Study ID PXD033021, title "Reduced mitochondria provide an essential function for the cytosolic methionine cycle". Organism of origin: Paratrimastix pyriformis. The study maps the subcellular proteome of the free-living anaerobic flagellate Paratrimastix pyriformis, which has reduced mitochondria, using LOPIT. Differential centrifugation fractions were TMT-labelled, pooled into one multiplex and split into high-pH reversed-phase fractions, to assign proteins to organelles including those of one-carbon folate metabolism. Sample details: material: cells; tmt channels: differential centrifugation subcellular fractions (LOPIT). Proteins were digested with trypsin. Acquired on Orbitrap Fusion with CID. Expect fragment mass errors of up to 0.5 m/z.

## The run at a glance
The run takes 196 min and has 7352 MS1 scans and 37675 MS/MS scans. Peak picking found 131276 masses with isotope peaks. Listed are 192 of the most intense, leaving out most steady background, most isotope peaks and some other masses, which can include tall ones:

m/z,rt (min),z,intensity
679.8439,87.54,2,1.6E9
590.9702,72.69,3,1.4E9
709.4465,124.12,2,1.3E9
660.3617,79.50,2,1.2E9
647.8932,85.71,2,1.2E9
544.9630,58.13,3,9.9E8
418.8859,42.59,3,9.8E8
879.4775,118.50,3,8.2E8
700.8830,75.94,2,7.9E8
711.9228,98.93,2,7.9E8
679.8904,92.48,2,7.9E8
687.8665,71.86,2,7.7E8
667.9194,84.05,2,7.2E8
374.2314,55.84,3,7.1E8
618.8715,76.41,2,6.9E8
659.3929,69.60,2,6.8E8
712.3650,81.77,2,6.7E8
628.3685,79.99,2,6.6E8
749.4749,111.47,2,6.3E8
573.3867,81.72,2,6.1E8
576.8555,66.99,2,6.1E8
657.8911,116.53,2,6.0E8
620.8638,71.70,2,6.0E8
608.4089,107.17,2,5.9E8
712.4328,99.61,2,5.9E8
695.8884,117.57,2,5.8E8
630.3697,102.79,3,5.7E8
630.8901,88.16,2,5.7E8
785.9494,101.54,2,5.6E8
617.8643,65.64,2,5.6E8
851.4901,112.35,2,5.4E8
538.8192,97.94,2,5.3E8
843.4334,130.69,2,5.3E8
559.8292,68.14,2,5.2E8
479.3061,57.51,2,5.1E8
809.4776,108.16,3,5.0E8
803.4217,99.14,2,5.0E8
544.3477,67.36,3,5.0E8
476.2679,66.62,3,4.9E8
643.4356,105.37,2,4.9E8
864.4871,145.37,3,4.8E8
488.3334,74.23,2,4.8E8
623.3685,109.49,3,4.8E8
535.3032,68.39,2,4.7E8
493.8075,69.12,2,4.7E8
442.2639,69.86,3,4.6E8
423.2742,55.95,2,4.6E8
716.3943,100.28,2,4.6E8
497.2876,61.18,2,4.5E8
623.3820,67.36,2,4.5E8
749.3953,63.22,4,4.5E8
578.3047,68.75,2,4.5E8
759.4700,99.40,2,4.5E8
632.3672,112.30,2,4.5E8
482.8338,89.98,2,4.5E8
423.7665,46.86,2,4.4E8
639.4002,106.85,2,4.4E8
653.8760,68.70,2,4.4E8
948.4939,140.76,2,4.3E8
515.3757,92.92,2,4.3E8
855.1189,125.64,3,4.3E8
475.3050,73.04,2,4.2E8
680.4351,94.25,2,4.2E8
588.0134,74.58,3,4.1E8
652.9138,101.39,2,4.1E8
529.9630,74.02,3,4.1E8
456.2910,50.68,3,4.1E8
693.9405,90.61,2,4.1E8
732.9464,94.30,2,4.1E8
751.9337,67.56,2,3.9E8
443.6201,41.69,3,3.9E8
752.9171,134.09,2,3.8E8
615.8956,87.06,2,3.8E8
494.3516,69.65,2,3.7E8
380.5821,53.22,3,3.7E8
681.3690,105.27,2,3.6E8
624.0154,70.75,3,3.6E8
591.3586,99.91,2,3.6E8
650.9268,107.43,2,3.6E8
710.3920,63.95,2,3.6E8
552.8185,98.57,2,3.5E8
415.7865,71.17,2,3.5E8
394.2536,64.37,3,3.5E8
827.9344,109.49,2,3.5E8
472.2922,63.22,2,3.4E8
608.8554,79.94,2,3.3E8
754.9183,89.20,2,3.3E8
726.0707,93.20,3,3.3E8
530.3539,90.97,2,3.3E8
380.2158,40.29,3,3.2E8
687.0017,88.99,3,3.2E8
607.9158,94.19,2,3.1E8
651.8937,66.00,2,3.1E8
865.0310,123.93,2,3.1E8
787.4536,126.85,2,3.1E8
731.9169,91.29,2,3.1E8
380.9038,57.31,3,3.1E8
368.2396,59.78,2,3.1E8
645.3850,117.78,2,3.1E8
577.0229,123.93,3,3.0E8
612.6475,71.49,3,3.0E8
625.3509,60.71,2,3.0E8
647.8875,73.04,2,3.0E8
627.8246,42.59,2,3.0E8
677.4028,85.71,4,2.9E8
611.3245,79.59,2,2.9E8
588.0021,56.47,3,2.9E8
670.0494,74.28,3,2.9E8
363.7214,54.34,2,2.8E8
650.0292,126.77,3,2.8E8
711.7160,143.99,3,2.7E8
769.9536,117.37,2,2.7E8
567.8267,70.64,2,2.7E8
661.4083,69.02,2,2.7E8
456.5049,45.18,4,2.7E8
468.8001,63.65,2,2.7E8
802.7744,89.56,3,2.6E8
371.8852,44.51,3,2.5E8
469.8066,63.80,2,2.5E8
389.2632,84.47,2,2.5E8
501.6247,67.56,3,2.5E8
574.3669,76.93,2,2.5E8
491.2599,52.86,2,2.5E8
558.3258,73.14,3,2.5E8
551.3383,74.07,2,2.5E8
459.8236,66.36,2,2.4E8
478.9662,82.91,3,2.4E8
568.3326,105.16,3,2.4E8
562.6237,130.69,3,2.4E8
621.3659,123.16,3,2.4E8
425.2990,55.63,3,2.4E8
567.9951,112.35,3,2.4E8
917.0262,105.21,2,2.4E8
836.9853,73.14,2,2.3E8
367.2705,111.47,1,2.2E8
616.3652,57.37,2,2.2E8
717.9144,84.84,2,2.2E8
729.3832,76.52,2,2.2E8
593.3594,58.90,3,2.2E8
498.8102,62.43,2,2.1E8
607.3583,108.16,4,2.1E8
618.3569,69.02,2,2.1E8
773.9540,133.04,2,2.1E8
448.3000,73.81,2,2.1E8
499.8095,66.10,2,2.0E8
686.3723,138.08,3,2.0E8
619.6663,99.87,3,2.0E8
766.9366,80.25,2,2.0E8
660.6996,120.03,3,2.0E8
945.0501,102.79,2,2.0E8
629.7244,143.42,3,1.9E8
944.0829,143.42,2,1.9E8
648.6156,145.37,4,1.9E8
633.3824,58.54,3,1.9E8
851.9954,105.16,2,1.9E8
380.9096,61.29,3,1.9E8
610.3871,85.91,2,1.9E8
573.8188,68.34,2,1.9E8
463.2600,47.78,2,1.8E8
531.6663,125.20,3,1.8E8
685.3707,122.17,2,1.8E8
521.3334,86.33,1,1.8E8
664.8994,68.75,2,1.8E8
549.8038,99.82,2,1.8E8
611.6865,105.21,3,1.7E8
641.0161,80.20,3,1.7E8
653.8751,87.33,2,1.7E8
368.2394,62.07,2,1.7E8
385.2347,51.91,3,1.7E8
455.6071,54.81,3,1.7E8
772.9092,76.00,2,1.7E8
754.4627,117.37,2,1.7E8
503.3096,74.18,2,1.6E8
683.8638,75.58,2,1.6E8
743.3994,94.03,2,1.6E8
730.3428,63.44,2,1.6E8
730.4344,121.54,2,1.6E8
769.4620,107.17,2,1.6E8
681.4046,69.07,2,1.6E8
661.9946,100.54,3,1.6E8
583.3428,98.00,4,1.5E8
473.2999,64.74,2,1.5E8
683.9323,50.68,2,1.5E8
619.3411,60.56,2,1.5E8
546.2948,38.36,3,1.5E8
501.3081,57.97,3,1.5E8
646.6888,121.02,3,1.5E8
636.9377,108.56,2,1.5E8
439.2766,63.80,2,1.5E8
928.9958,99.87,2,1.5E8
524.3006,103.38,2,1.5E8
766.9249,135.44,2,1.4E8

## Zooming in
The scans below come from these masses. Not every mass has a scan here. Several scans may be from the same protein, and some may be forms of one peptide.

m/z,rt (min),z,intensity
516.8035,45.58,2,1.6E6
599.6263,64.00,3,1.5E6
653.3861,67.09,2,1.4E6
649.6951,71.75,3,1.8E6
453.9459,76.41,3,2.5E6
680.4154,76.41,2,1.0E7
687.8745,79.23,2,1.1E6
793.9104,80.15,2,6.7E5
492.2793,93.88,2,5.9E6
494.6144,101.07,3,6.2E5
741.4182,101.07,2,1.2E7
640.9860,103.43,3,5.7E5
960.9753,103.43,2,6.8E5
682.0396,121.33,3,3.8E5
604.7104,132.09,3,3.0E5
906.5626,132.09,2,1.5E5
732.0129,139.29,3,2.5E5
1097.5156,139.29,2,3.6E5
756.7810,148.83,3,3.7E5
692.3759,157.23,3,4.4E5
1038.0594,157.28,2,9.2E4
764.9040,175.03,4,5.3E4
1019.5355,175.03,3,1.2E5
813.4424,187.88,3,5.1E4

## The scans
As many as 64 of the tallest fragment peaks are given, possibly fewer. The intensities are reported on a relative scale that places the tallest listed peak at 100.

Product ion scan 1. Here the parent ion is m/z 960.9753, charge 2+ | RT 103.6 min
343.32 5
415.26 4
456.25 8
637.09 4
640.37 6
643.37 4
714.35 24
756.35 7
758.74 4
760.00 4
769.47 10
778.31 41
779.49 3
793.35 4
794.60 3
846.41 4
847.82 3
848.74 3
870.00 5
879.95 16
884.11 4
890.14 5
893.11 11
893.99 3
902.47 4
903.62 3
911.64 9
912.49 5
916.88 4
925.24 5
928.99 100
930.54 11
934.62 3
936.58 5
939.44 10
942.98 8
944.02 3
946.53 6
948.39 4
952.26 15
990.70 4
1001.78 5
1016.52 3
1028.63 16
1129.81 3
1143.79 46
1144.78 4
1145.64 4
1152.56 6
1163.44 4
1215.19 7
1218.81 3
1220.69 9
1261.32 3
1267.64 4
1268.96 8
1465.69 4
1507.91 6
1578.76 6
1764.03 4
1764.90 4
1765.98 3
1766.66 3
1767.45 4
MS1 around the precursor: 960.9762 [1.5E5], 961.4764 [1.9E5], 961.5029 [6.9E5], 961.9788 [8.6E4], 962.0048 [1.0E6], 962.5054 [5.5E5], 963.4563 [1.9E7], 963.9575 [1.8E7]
What each peak is: b1 at 343.32, b2 at 456.25, b4 at 640.37, b5 at 769.47, y6 at 778.31, y6 isotope at 779.49, y7 at 893.11, y7 isotope at 893.99, p-H2O++ at 952.26, b8 at 1028.63, b9 at 1143.79, b9 isotope at 1144.78, y10 at 1152.56, y13 at 1465.69, y14 at 1578.76
Sequences that fit: {"(tmt)-LLALESGDDPEM(ox)ETR": "very likely"}
From: Phosphatidylcholine transfer protein (PAPYR_4442, A0ABQ8UKD8)

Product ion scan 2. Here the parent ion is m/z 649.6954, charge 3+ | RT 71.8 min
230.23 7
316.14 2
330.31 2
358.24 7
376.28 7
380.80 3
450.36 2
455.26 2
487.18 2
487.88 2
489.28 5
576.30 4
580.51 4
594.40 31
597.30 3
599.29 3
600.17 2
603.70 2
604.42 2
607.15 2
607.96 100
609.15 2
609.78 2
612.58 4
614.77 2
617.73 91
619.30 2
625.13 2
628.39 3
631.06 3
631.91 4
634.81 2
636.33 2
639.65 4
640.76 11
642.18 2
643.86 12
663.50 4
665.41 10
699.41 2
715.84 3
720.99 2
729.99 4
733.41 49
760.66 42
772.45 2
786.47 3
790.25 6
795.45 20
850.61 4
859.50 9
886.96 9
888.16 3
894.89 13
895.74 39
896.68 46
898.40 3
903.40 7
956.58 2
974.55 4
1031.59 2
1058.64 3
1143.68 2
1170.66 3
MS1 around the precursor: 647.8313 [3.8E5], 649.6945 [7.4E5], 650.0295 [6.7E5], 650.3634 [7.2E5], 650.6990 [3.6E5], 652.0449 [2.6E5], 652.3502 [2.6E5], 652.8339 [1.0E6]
What each peak is: a1 at 330.31, y1 at 376.28, y3 at 576.30, b9++ at 594.40, y10++ at 607.96, p-H2O+++ at 643.86, y4 at 663.50, y11++ at 665.41, b4 at 733.41, y5 at 760.66, b5 at 790.25, y13++ at 795.45, b6 at 903.40, b7 at 974.55, b8 at 1031.59
Sequences that fit: {"(tmt)-QMEDGLAGRPSSLK(tmt)": "near certain"}
From: Phosphotransferase (A0SNW7)

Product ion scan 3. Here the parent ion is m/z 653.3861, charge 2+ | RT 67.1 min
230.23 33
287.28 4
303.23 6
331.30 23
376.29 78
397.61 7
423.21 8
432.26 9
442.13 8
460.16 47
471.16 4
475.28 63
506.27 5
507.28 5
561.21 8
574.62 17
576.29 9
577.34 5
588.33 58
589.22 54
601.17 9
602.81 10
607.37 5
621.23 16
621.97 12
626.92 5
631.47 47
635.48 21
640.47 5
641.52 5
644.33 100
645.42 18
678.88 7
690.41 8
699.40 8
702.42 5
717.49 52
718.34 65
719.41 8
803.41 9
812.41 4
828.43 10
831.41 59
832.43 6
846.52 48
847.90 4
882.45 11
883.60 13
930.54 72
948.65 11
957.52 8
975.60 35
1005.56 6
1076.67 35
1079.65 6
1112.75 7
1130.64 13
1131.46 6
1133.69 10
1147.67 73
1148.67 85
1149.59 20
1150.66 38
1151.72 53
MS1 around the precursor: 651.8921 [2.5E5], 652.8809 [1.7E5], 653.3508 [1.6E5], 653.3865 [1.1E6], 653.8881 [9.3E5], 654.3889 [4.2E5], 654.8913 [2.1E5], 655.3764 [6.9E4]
What each peak is: a1 at 303.23, b1 at 331.30, y1 at 376.29, a2 at 432.26, b2-H2O at 442.13, b2 at 460.16, y2 at 475.28, a3 at 561.21, y3 at 588.33, p-H2O++ at 644.33, a4 at 690.41, y4-H2O at 699.40, y4 at 717.49, b4 at 718.34, b4 isotope at 719.41, a5 at 803.41, y5-H2O at 828.43, b5 at 831.41, b5 isotope at 832.43, y5 at 846.52, b6 at 930.54, y6-H2O at 957.52, y6 at 975.60
Sequences that fit: {"(tmt)-TEEEIVK(tmt)": "near certain"}
From: Proactivator polypeptide (PAPYR_4284, A0ABQ8UK23)

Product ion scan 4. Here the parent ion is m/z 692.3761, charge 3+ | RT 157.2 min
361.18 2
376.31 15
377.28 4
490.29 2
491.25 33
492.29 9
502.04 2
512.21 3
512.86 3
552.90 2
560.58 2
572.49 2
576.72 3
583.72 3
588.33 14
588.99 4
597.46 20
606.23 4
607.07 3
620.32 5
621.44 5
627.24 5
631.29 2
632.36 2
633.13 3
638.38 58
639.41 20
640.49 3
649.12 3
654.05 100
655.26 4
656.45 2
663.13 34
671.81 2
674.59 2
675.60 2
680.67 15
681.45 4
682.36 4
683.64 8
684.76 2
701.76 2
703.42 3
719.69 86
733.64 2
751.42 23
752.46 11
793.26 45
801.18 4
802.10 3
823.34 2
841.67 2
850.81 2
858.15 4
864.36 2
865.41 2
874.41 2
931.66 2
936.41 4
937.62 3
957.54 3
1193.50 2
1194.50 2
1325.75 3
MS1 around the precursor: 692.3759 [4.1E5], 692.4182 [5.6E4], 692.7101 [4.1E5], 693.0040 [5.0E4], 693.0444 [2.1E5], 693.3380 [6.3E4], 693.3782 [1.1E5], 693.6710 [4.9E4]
What each peak is: y1 at 376.31, y1 isotope at 377.28, y2 at 491.25, y2 isotope at 492.29, b6++ at 512.21, b8-H2O++ at 597.46, b8++ at 606.23, y3-H2O at 620.32, y3 at 638.38, y3 isotope at 639.41, b9-H2O++ at 654.05, b9++ at 663.13, b10++ at 719.69, y4 at 751.42, y4 isotope at 752.46, b11++ at 793.26, b4 at 823.34, b5 at 936.41
Sequences that fit: {"(tmt)-YWDELSSTLLFDK(tmt)": "near certain"}
From: A-factor-processing enzyme (PAPYR_3799, A0ABQ8ULK8)

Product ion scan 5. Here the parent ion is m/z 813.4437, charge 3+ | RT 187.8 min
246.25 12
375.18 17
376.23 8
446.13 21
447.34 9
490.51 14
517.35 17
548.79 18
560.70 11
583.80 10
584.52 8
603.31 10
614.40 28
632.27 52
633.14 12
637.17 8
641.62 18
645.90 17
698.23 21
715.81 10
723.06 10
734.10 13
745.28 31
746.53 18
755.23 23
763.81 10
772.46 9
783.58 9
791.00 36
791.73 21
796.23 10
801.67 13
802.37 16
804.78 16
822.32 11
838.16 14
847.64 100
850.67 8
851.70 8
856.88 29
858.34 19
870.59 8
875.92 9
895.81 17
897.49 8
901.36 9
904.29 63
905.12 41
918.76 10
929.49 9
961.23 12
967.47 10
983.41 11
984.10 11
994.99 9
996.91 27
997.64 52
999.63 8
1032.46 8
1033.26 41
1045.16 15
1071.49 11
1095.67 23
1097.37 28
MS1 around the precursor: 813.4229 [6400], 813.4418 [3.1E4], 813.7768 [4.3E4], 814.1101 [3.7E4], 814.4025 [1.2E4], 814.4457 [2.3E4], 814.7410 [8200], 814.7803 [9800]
What each peak is: y2 at 246.25, y3 at 375.18, y4 at 446.13, y5 at 517.35, b11++ at 583.80, b5 at 614.40, y6 at 632.27, y6 isotope at 633.14, y12++ at 637.17, b12++ at 641.62, b13++ at 698.23, y7 at 745.28, b14-H2O++ at 746.53, b15++ at 791.00, b16++ at 847.64, y8 at 858.34, b17++ at 904.29, y9 at 929.49, b10 at 1095.67, b21++ at 1097.37
Sequences that fit: {"(tmt)-QAGGAPSALLADLDALIDAAEAR": "near certain"}
From: Sentrin-specific protease 2 (PAPYR_9456, A0ABQ8U8B2)

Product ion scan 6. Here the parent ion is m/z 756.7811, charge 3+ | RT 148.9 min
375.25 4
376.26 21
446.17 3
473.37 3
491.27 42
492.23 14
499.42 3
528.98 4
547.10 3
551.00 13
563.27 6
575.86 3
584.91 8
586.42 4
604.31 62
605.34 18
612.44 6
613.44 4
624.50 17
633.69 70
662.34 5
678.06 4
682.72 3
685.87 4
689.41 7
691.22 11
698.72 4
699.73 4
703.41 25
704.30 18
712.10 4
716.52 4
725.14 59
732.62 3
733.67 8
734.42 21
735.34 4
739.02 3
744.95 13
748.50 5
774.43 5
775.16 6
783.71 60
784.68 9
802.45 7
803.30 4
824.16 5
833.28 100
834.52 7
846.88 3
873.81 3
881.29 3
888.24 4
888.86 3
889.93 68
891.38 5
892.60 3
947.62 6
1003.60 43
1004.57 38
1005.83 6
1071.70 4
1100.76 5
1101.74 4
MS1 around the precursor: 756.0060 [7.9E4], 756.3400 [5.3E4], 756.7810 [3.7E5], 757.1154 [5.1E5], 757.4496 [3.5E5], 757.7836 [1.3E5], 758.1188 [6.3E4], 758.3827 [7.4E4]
What each peak is: y1 at 376.26, y2 at 491.27, y2 isotope at 492.23, b3 at 499.42, b8++ at 551.00, y9++ at 584.91, y3 at 604.31, y3 isotope at 605.34, b4 at 612.44, y10-H2O++ at 624.50, y10++ at 633.69, y11++ at 691.22, y4 at 703.41, b12-H2O++ at 725.14, b12++ at 733.67, b13++ at 783.71, y5 at 802.45, y5 isotope at 803.30, b14++ at 833.28, b15++ at 889.93, b7 at 1003.60, y8 at 1071.70
Sequences that fit: {"(tmt)-LGVIFEDPPPTAVVIDK(tmt)": "near certain"}
From: Sentrin-specific protease 2 (PAPYR_9456, A0ABQ8U8B2)

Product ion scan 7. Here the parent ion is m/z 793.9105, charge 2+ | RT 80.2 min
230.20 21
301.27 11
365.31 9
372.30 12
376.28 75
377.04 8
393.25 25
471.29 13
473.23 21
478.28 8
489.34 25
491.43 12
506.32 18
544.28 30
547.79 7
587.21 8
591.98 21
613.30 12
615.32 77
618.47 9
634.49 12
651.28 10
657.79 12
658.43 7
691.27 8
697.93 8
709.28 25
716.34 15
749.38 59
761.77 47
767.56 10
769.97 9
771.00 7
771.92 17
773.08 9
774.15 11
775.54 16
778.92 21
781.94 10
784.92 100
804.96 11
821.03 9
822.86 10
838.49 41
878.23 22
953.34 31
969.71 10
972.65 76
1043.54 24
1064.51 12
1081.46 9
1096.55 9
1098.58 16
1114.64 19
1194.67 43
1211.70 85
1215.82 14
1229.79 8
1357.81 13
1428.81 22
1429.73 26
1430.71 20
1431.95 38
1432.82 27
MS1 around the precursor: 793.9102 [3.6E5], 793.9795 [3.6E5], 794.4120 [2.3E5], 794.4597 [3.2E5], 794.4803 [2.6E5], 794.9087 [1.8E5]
What each peak is: a1 at 365.31, y1 at 376.28, b1 at 393.25, y2-H2O at 473.23, a2 at 478.28, y2 at 491.43, b2 at 506.32, b3 at 634.49, y4-H2O at 691.27, y4 at 709.28, b4 at 749.38, p-H2O++ at 784.92, y5 at 838.49, y6 at 953.34, y7-NH3 at 1064.51, y7 at 1081.46, b7 at 1096.55, y8 at 1194.67, b8 at 1211.70
Sequences that fit: {"(tmt)-YLQDESMDK(tmt)": "near certain"}
From: Sentrin-specific protease 2 (PAPYR_9456, A0ABQ8U8B2)

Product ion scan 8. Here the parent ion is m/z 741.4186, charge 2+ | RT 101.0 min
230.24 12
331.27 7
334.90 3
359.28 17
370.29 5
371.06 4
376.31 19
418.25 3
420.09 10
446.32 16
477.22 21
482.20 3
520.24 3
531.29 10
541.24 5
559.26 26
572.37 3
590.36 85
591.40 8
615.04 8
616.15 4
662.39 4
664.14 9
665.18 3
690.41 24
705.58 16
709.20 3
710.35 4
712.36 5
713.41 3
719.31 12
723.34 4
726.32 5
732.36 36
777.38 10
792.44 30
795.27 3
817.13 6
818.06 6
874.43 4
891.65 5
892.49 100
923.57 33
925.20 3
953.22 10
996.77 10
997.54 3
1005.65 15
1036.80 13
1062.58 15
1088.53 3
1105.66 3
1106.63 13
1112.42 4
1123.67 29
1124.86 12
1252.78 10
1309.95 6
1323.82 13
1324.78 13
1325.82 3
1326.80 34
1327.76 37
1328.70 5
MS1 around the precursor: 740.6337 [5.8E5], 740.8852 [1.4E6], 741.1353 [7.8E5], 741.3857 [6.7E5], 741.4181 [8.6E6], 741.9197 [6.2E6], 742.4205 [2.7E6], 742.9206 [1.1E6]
What each peak is: a1 at 331.27, b1 at 359.28, y1 at 376.31, a2 at 418.25, b2 at 446.32, a3 at 531.29, b3-H2O at 541.24, b3 at 559.26, y3-H2O at 572.37, y3 at 590.36, y3 isotope at 591.40, a4 at 662.39, b4 at 690.41, y4 at 705.58, p-H2O++ at 732.36, b5 at 777.38, y5 at 792.44, b6-H2O at 874.43, b6 at 892.49, y6 at 923.57, b7 at 1005.65, y7 at 1036.80, b8-H2O at 1088.53, y8-H2O at 1105.66, b8 at 1106.63, y8 at 1123.67, y8 isotope at 1124.86
Sequences that fit: {"(tmt)-ESLMSDLTK(tmt)": "near certain"}
From: Ribosome assembly protein Noc2 (PAPYR_4195, A0ABQ8UNC4)

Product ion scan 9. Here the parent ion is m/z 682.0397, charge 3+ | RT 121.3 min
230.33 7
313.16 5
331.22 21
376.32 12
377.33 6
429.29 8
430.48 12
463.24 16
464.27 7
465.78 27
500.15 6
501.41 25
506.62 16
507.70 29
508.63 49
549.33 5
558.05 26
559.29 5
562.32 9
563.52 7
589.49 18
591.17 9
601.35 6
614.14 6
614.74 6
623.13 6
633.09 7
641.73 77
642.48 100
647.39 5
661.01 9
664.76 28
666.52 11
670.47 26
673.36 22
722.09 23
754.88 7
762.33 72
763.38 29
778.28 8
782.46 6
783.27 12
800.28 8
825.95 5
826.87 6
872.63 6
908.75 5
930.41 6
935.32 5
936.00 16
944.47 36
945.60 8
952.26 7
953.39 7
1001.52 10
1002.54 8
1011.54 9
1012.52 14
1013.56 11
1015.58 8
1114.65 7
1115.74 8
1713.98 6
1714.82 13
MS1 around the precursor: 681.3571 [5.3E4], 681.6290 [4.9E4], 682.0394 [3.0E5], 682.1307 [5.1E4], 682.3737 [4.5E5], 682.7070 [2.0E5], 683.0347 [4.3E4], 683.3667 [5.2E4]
What each peak is: y2-H2O at 313.16, y2 at 331.22, b2 at 429.29, b6++ at 430.48, y7++ or b7++ at 465.78, b3 at 500.15, b8++ at 501.41, y9++ or b9++ at 558.05, y11-H2O++ at 633.09, y11++ at 641.73, b4 at 647.39, b5 at 762.33, b5 isotope at 763.38, y15++ at 872.63, b15++ at 936.00, b8 at 1001.52, b8 isotope at 1002.54, b14 at 1713.98
Sequences that fit: {"(tmt)-AQAFDPAALLLEEDRR": "near certain"}
From: Uncharacterized protein (PAPYR_3179, A0ABQ8UQ00)

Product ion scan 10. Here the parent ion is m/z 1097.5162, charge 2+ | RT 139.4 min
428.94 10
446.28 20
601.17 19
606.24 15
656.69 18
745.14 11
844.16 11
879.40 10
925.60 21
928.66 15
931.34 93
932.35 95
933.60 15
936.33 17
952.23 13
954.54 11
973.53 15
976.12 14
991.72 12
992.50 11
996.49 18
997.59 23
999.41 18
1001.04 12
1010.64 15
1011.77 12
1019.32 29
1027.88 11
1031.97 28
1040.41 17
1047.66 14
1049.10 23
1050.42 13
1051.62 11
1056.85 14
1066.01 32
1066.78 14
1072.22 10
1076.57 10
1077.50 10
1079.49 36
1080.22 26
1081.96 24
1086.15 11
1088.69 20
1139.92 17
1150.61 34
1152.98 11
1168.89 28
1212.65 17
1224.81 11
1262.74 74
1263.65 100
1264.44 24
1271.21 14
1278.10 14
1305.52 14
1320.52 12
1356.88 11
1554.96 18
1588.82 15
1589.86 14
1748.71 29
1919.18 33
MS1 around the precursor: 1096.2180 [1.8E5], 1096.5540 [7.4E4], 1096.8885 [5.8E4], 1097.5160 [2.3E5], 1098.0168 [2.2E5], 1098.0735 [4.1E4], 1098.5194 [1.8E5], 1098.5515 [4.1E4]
What each peak is: b2 at 446.28, b3 at 606.24, y7 at 931.34, b6 at 932.35, b7 at 1079.49, p-H2O++ at 1088.69, b8 at 1150.61, y10 at 1262.74, b9 at 1263.65, y13 at 1588.82, y13 isotope at 1589.86, y14 at 1748.71, b14 at 1919.18
Sequences that fit: {"(tmt)-TDC(cam)PNDFAIPWWADTR": "very likely"}
From: Cytochrome b5 domain-containing protein 1 (PAPYR_8714, A0ABQ8UER9)

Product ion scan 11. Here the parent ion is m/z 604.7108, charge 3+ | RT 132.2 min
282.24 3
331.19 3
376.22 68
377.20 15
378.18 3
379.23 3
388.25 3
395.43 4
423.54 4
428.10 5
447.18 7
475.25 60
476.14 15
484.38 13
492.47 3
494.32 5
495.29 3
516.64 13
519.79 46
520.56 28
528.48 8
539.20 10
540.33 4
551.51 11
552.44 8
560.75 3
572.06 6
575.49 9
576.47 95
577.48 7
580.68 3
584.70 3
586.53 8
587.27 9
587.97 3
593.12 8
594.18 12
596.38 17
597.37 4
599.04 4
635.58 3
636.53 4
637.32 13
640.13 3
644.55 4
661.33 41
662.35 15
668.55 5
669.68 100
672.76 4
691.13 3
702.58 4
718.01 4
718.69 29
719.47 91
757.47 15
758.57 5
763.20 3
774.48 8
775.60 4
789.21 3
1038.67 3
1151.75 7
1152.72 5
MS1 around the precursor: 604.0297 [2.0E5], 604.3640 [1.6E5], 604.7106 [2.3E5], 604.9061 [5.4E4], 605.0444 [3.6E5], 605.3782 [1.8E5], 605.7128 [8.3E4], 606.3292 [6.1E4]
What each peak is: y1 at 376.22, y1 isotope at 377.20, y2 at 475.25, y2 isotope at 476.14, b8++ at 484.38, b9++ at 519.79, y7++ at 528.48, b10++ at 576.47, a4 at 587.27, y3 at 661.33, y3 isotope at 662.35, b11++ at 669.68, b12++ at 718.69, b6 or y4-NH3 at 757.47, y4 at 774.48, y4 isotope at 775.60, b10 at 1151.75, b10 isotope at 1152.72
Sequences that fit: {"(tmt)-VSQAAAPLALWVK(tmt)": "near certain"}
From: Cytoplasmic dynein 2 heavy chain 1 (PAPYR_7168, A0ABQ8UDJ7)

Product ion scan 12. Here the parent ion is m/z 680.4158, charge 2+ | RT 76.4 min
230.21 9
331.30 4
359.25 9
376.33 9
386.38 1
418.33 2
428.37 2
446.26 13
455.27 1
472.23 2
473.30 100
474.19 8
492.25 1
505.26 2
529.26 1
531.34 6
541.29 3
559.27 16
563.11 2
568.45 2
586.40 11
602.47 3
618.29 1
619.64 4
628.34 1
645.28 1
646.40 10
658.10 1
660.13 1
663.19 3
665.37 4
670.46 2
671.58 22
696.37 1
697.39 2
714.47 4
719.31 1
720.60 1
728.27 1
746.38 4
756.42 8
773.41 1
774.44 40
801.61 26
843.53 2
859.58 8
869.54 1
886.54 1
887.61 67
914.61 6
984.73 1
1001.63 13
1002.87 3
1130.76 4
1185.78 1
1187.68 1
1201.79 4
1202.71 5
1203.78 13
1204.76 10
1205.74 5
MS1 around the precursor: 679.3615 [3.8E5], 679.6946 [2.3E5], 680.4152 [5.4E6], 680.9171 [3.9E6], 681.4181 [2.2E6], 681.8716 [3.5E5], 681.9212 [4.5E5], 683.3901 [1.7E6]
What each peak is: a1 at 331.30, b1 at 359.25, y1 at 376.33, b2 at 446.26, y2 at 473.30, y2 isotope at 474.19, a3 at 531.34, b3-H2O at 541.29, b3 at 559.27, y3 at 586.40, b4 at 646.40, p-H2O++ at 671.58, y4-NH3 at 697.39, y4 at 714.47, a5 at 746.38, b5-H2O at 756.42, b5 at 774.44, y5 at 801.61, a6 at 859.58, b6 at 887.61, y6 at 914.61, y7 at 1001.63
Sequences that fit: {"(tmt)-ESISQIPK(tmt)": "near certain"}
From: Phosphotransferase (A0SNW7)

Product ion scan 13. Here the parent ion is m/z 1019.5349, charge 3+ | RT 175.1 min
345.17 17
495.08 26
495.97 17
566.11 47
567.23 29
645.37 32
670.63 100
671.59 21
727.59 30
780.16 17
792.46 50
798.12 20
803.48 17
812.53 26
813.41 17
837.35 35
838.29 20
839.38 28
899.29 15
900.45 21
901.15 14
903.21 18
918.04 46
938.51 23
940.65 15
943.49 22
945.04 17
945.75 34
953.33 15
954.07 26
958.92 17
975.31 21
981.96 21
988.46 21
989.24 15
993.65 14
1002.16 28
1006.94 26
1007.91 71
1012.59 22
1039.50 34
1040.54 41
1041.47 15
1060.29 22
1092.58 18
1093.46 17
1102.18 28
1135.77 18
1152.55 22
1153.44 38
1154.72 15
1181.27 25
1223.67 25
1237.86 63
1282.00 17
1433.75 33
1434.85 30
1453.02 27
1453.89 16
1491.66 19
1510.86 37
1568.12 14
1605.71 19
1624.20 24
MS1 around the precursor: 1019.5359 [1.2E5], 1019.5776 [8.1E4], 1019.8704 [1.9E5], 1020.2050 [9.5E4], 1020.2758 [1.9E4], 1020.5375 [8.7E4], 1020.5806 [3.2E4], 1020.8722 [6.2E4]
What each peak is: y3 at 495.08, y4 at 566.11, b11++ at 670.63, y6 at 780.16, b15++ at 812.53, y7 at 837.35, y7 isotope at 838.29, b7 at 899.29, y8 at 938.51, b18++ at 953.33, y19++ at 958.92, b8 at 1012.59, y9 at 1039.50, b20++ at 1060.29, y10 at 1152.55, y11 at 1223.67, b25++ at 1282.00, y13 at 1433.75, y13 isotope at 1434.85
Sequences that fit: {"(tmt)-EPAMLGALQQALGGGPLALTTGTLAC(cam)C(cam)R": "very likely"}
From: A-factor-processing enzyme (PAPYR_3799, A0ABQ8ULK8)

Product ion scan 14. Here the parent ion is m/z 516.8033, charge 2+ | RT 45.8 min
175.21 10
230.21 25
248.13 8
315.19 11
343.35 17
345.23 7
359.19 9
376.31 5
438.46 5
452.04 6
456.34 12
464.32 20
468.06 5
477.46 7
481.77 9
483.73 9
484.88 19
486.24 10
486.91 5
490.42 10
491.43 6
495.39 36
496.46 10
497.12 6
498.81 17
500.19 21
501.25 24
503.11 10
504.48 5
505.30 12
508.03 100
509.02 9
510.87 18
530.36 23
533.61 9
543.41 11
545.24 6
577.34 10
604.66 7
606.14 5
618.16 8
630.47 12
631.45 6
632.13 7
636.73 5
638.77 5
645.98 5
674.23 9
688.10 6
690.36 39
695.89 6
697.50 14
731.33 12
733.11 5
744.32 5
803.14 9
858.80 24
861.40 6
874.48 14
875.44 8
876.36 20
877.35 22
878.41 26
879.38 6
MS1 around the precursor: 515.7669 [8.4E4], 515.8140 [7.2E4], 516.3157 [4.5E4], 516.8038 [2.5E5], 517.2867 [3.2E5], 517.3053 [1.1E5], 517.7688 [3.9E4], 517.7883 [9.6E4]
What each peak is: y1 at 175.21, b1 at 343.35, b2-H2O at 438.46, b2 at 456.34, y4 at 490.42, p-H2O++ at 508.03, b3 at 543.41, y5 at 577.34, b4 at 630.47, y6 at 690.36
Sequences that fit: {"(tmt)-IISSNNR": "likely"}
From: Phosphotransferase (A0SNW7), if the peptide is right

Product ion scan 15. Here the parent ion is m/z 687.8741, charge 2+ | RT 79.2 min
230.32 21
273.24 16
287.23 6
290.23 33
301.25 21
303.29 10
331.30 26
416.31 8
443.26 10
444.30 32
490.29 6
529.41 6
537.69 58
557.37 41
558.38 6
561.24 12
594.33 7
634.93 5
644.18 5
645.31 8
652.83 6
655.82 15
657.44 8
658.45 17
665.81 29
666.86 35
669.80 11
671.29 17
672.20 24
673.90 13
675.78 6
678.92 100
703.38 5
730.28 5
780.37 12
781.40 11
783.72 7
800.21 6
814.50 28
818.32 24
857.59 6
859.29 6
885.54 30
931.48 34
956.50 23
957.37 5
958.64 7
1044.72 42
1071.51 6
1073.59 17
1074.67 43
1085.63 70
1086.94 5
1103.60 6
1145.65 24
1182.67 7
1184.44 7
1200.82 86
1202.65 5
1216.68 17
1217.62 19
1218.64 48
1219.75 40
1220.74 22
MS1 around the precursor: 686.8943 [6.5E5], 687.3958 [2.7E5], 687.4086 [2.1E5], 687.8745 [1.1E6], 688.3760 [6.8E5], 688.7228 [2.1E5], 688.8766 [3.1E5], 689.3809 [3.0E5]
What each peak is: y2 at 290.23, a1 at 303.29, b1 at 331.30, a2 at 416.31, b2 at 444.30, y4 at 490.29, a3 at 529.41, b3 at 557.37, b3 isotope at 558.38, y5 at 561.24, a4 at 658.45, y6-H2O at 671.29, p-H2O++ at 678.92, b5 at 814.50, y7 at 818.32, a6 at 857.59, b6 at 885.54, y8 at 931.48, b7 at 956.50, b7 isotope at 957.37, y9 at 1044.72, b8 at 1085.63, b9-H2O at 1182.67
Sequences that fit: {"(tmt)-TLLEQAAEDR": "near certain"}
From: Cytochrome b5 domain-containing protein 1 (PAPYR_8714, A0ABQ8UER9)

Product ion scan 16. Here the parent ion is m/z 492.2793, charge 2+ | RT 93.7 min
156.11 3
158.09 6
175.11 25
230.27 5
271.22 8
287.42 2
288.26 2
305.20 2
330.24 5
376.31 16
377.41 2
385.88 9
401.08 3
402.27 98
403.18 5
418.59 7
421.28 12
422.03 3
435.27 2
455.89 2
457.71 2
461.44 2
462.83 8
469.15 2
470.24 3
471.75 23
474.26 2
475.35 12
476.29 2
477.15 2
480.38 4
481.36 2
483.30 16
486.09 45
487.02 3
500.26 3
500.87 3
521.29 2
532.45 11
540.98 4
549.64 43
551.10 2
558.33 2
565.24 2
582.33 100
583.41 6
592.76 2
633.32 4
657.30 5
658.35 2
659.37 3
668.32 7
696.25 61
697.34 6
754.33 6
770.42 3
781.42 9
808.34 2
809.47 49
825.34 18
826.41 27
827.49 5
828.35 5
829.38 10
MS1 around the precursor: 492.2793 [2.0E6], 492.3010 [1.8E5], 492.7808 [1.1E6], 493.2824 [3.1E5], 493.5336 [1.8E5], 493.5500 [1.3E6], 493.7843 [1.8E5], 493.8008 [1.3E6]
What each peak is: no assignments
Sequences that fit: not identified

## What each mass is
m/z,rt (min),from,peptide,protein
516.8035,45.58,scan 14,(tmt)-IISSNNR (uncertain),"Phosphotransferase (A0SNW7), if the peptide is right"
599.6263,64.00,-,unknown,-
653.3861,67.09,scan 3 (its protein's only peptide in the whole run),(tmt)-TEEEIVK(tmt),Proactivator polypeptide (A0ABQ8UK23) (rests on one peptide)
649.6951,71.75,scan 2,(tmt)-QMEDGLAGRPSSLK(tmt),Phosphotransferase (A0SNW7)
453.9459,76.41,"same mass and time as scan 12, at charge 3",(tmt)-ESISQIPK(tmt),Phosphotransferase (A0SNW7)
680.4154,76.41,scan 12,(tmt)-ESISQIPK(tmt),Phosphotransferase (A0SNW7)
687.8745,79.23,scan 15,(tmt)-TLLEQAAEDR,Cytochrome b5 domain-containing protein 1 (A0ABQ8UER9)
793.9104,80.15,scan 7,(tmt)-YLQDESMDK(tmt),Sentrin-specific protease 2 (A0ABQ8U8B2)
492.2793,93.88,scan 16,unknown,-
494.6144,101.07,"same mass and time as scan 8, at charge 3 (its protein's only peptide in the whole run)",(tmt)-ESLMSDLTK(tmt),Ribosome assembly protein Noc2 (A0ABQ8UNC4) (rests on one peptide)
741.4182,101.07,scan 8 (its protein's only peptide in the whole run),(tmt)-ESLMSDLTK(tmt),Ribosome assembly protein Noc2 (A0ABQ8UNC4) (rests on one peptide)
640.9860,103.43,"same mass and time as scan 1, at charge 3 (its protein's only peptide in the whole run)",(tmt)-LLALESGDDPEM(ox)ETR,Phosphatidylcholine transfer protein (A0ABQ8UKD8) (rests on one peptide)
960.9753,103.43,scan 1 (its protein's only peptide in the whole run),(tmt)-LLALESGDDPEM(ox)ETR,Phosphatidylcholine transfer protein (A0ABQ8UKD8) (rests on one peptide)
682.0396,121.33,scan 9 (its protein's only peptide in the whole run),(tmt)-AQAFDPAALLLEEDRR,Uncharacterized protein (A0ABQ8UQ00) (rests on one peptide)
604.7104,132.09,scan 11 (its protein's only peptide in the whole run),(tmt)-VSQAAAPLALWVK(tmt),Cytoplasmic dynein 2 heavy chain 1 (A0ABQ8UDJ7) (rests on one peptide)
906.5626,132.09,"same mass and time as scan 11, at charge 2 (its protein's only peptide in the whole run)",(tmt)-VSQAAAPLALWVK(tmt),Cytoplasmic dynein 2 heavy chain 1 (A0ABQ8UDJ7) (rests on one peptide)
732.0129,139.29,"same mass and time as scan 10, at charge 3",(tmt)-TDC(cam)PNDFAIPWWADTR,Cytochrome b5 domain-containing protein 1 (A0ABQ8UER9)
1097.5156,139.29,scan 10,(tmt)-TDC(cam)PNDFAIPWWADTR,Cytochrome b5 domain-containing protein 1 (A0ABQ8UER9)
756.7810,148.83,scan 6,(tmt)-LGVIFEDPPPTAVVIDK(tmt),Sentrin-specific protease 2 (A0ABQ8U8B2)
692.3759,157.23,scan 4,(tmt)-YWDELSSTLLFDK(tmt),A-factor-processing enzyme (A0ABQ8ULK8)
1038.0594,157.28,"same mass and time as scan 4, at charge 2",(tmt)-YWDELSSTLLFDK(tmt),A-factor-processing enzyme (A0ABQ8ULK8)
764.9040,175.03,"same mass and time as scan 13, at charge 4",(tmt)-EPAMLGALQQALGGGPLALTTGTLAC(cam)C(cam)R,A-factor-processing enzyme (A0ABQ8ULK8)
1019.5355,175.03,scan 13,(tmt)-EPAMLGALQQALGGGPLALTTGTLAC(cam)C(cam)R,A-factor-processing enzyme (A0ABQ8ULK8)
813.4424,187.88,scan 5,(tmt)-QAGGAPSALLADLDALIDAAEAR,Sentrin-specific protease 2 (A0ABQ8U8B2)

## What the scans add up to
- Scans 2 and 12: 2 peptides of Phosphotransferase (A0SNW7). These scans cover residues 27-40 and 219-226 of its 456 residues. Scan 14 may belong here too.
- Scans 4 and 13: 2 peptides of A-factor-processing enzyme (PAPYR_3799, A0ABQ8ULK8). These scans cover residues 605-632 and 1274-1286 of its 1407 residues.
- Scans 5, 6 and 7: 3 peptides of Sentrin-specific protease 2 (PAPYR_9456, A0ABQ8U8B2). These scans cover residues 673-695, 1127-1143 and 1317-1325 of its 1474 residues.
- Scans 10 and 15: 2 peptides of Cytochrome b5 domain-containing protein 1 (PAPYR_8714, A0ABQ8UER9). These scans cover residues 240-249 and 488-503 of its 606 residues.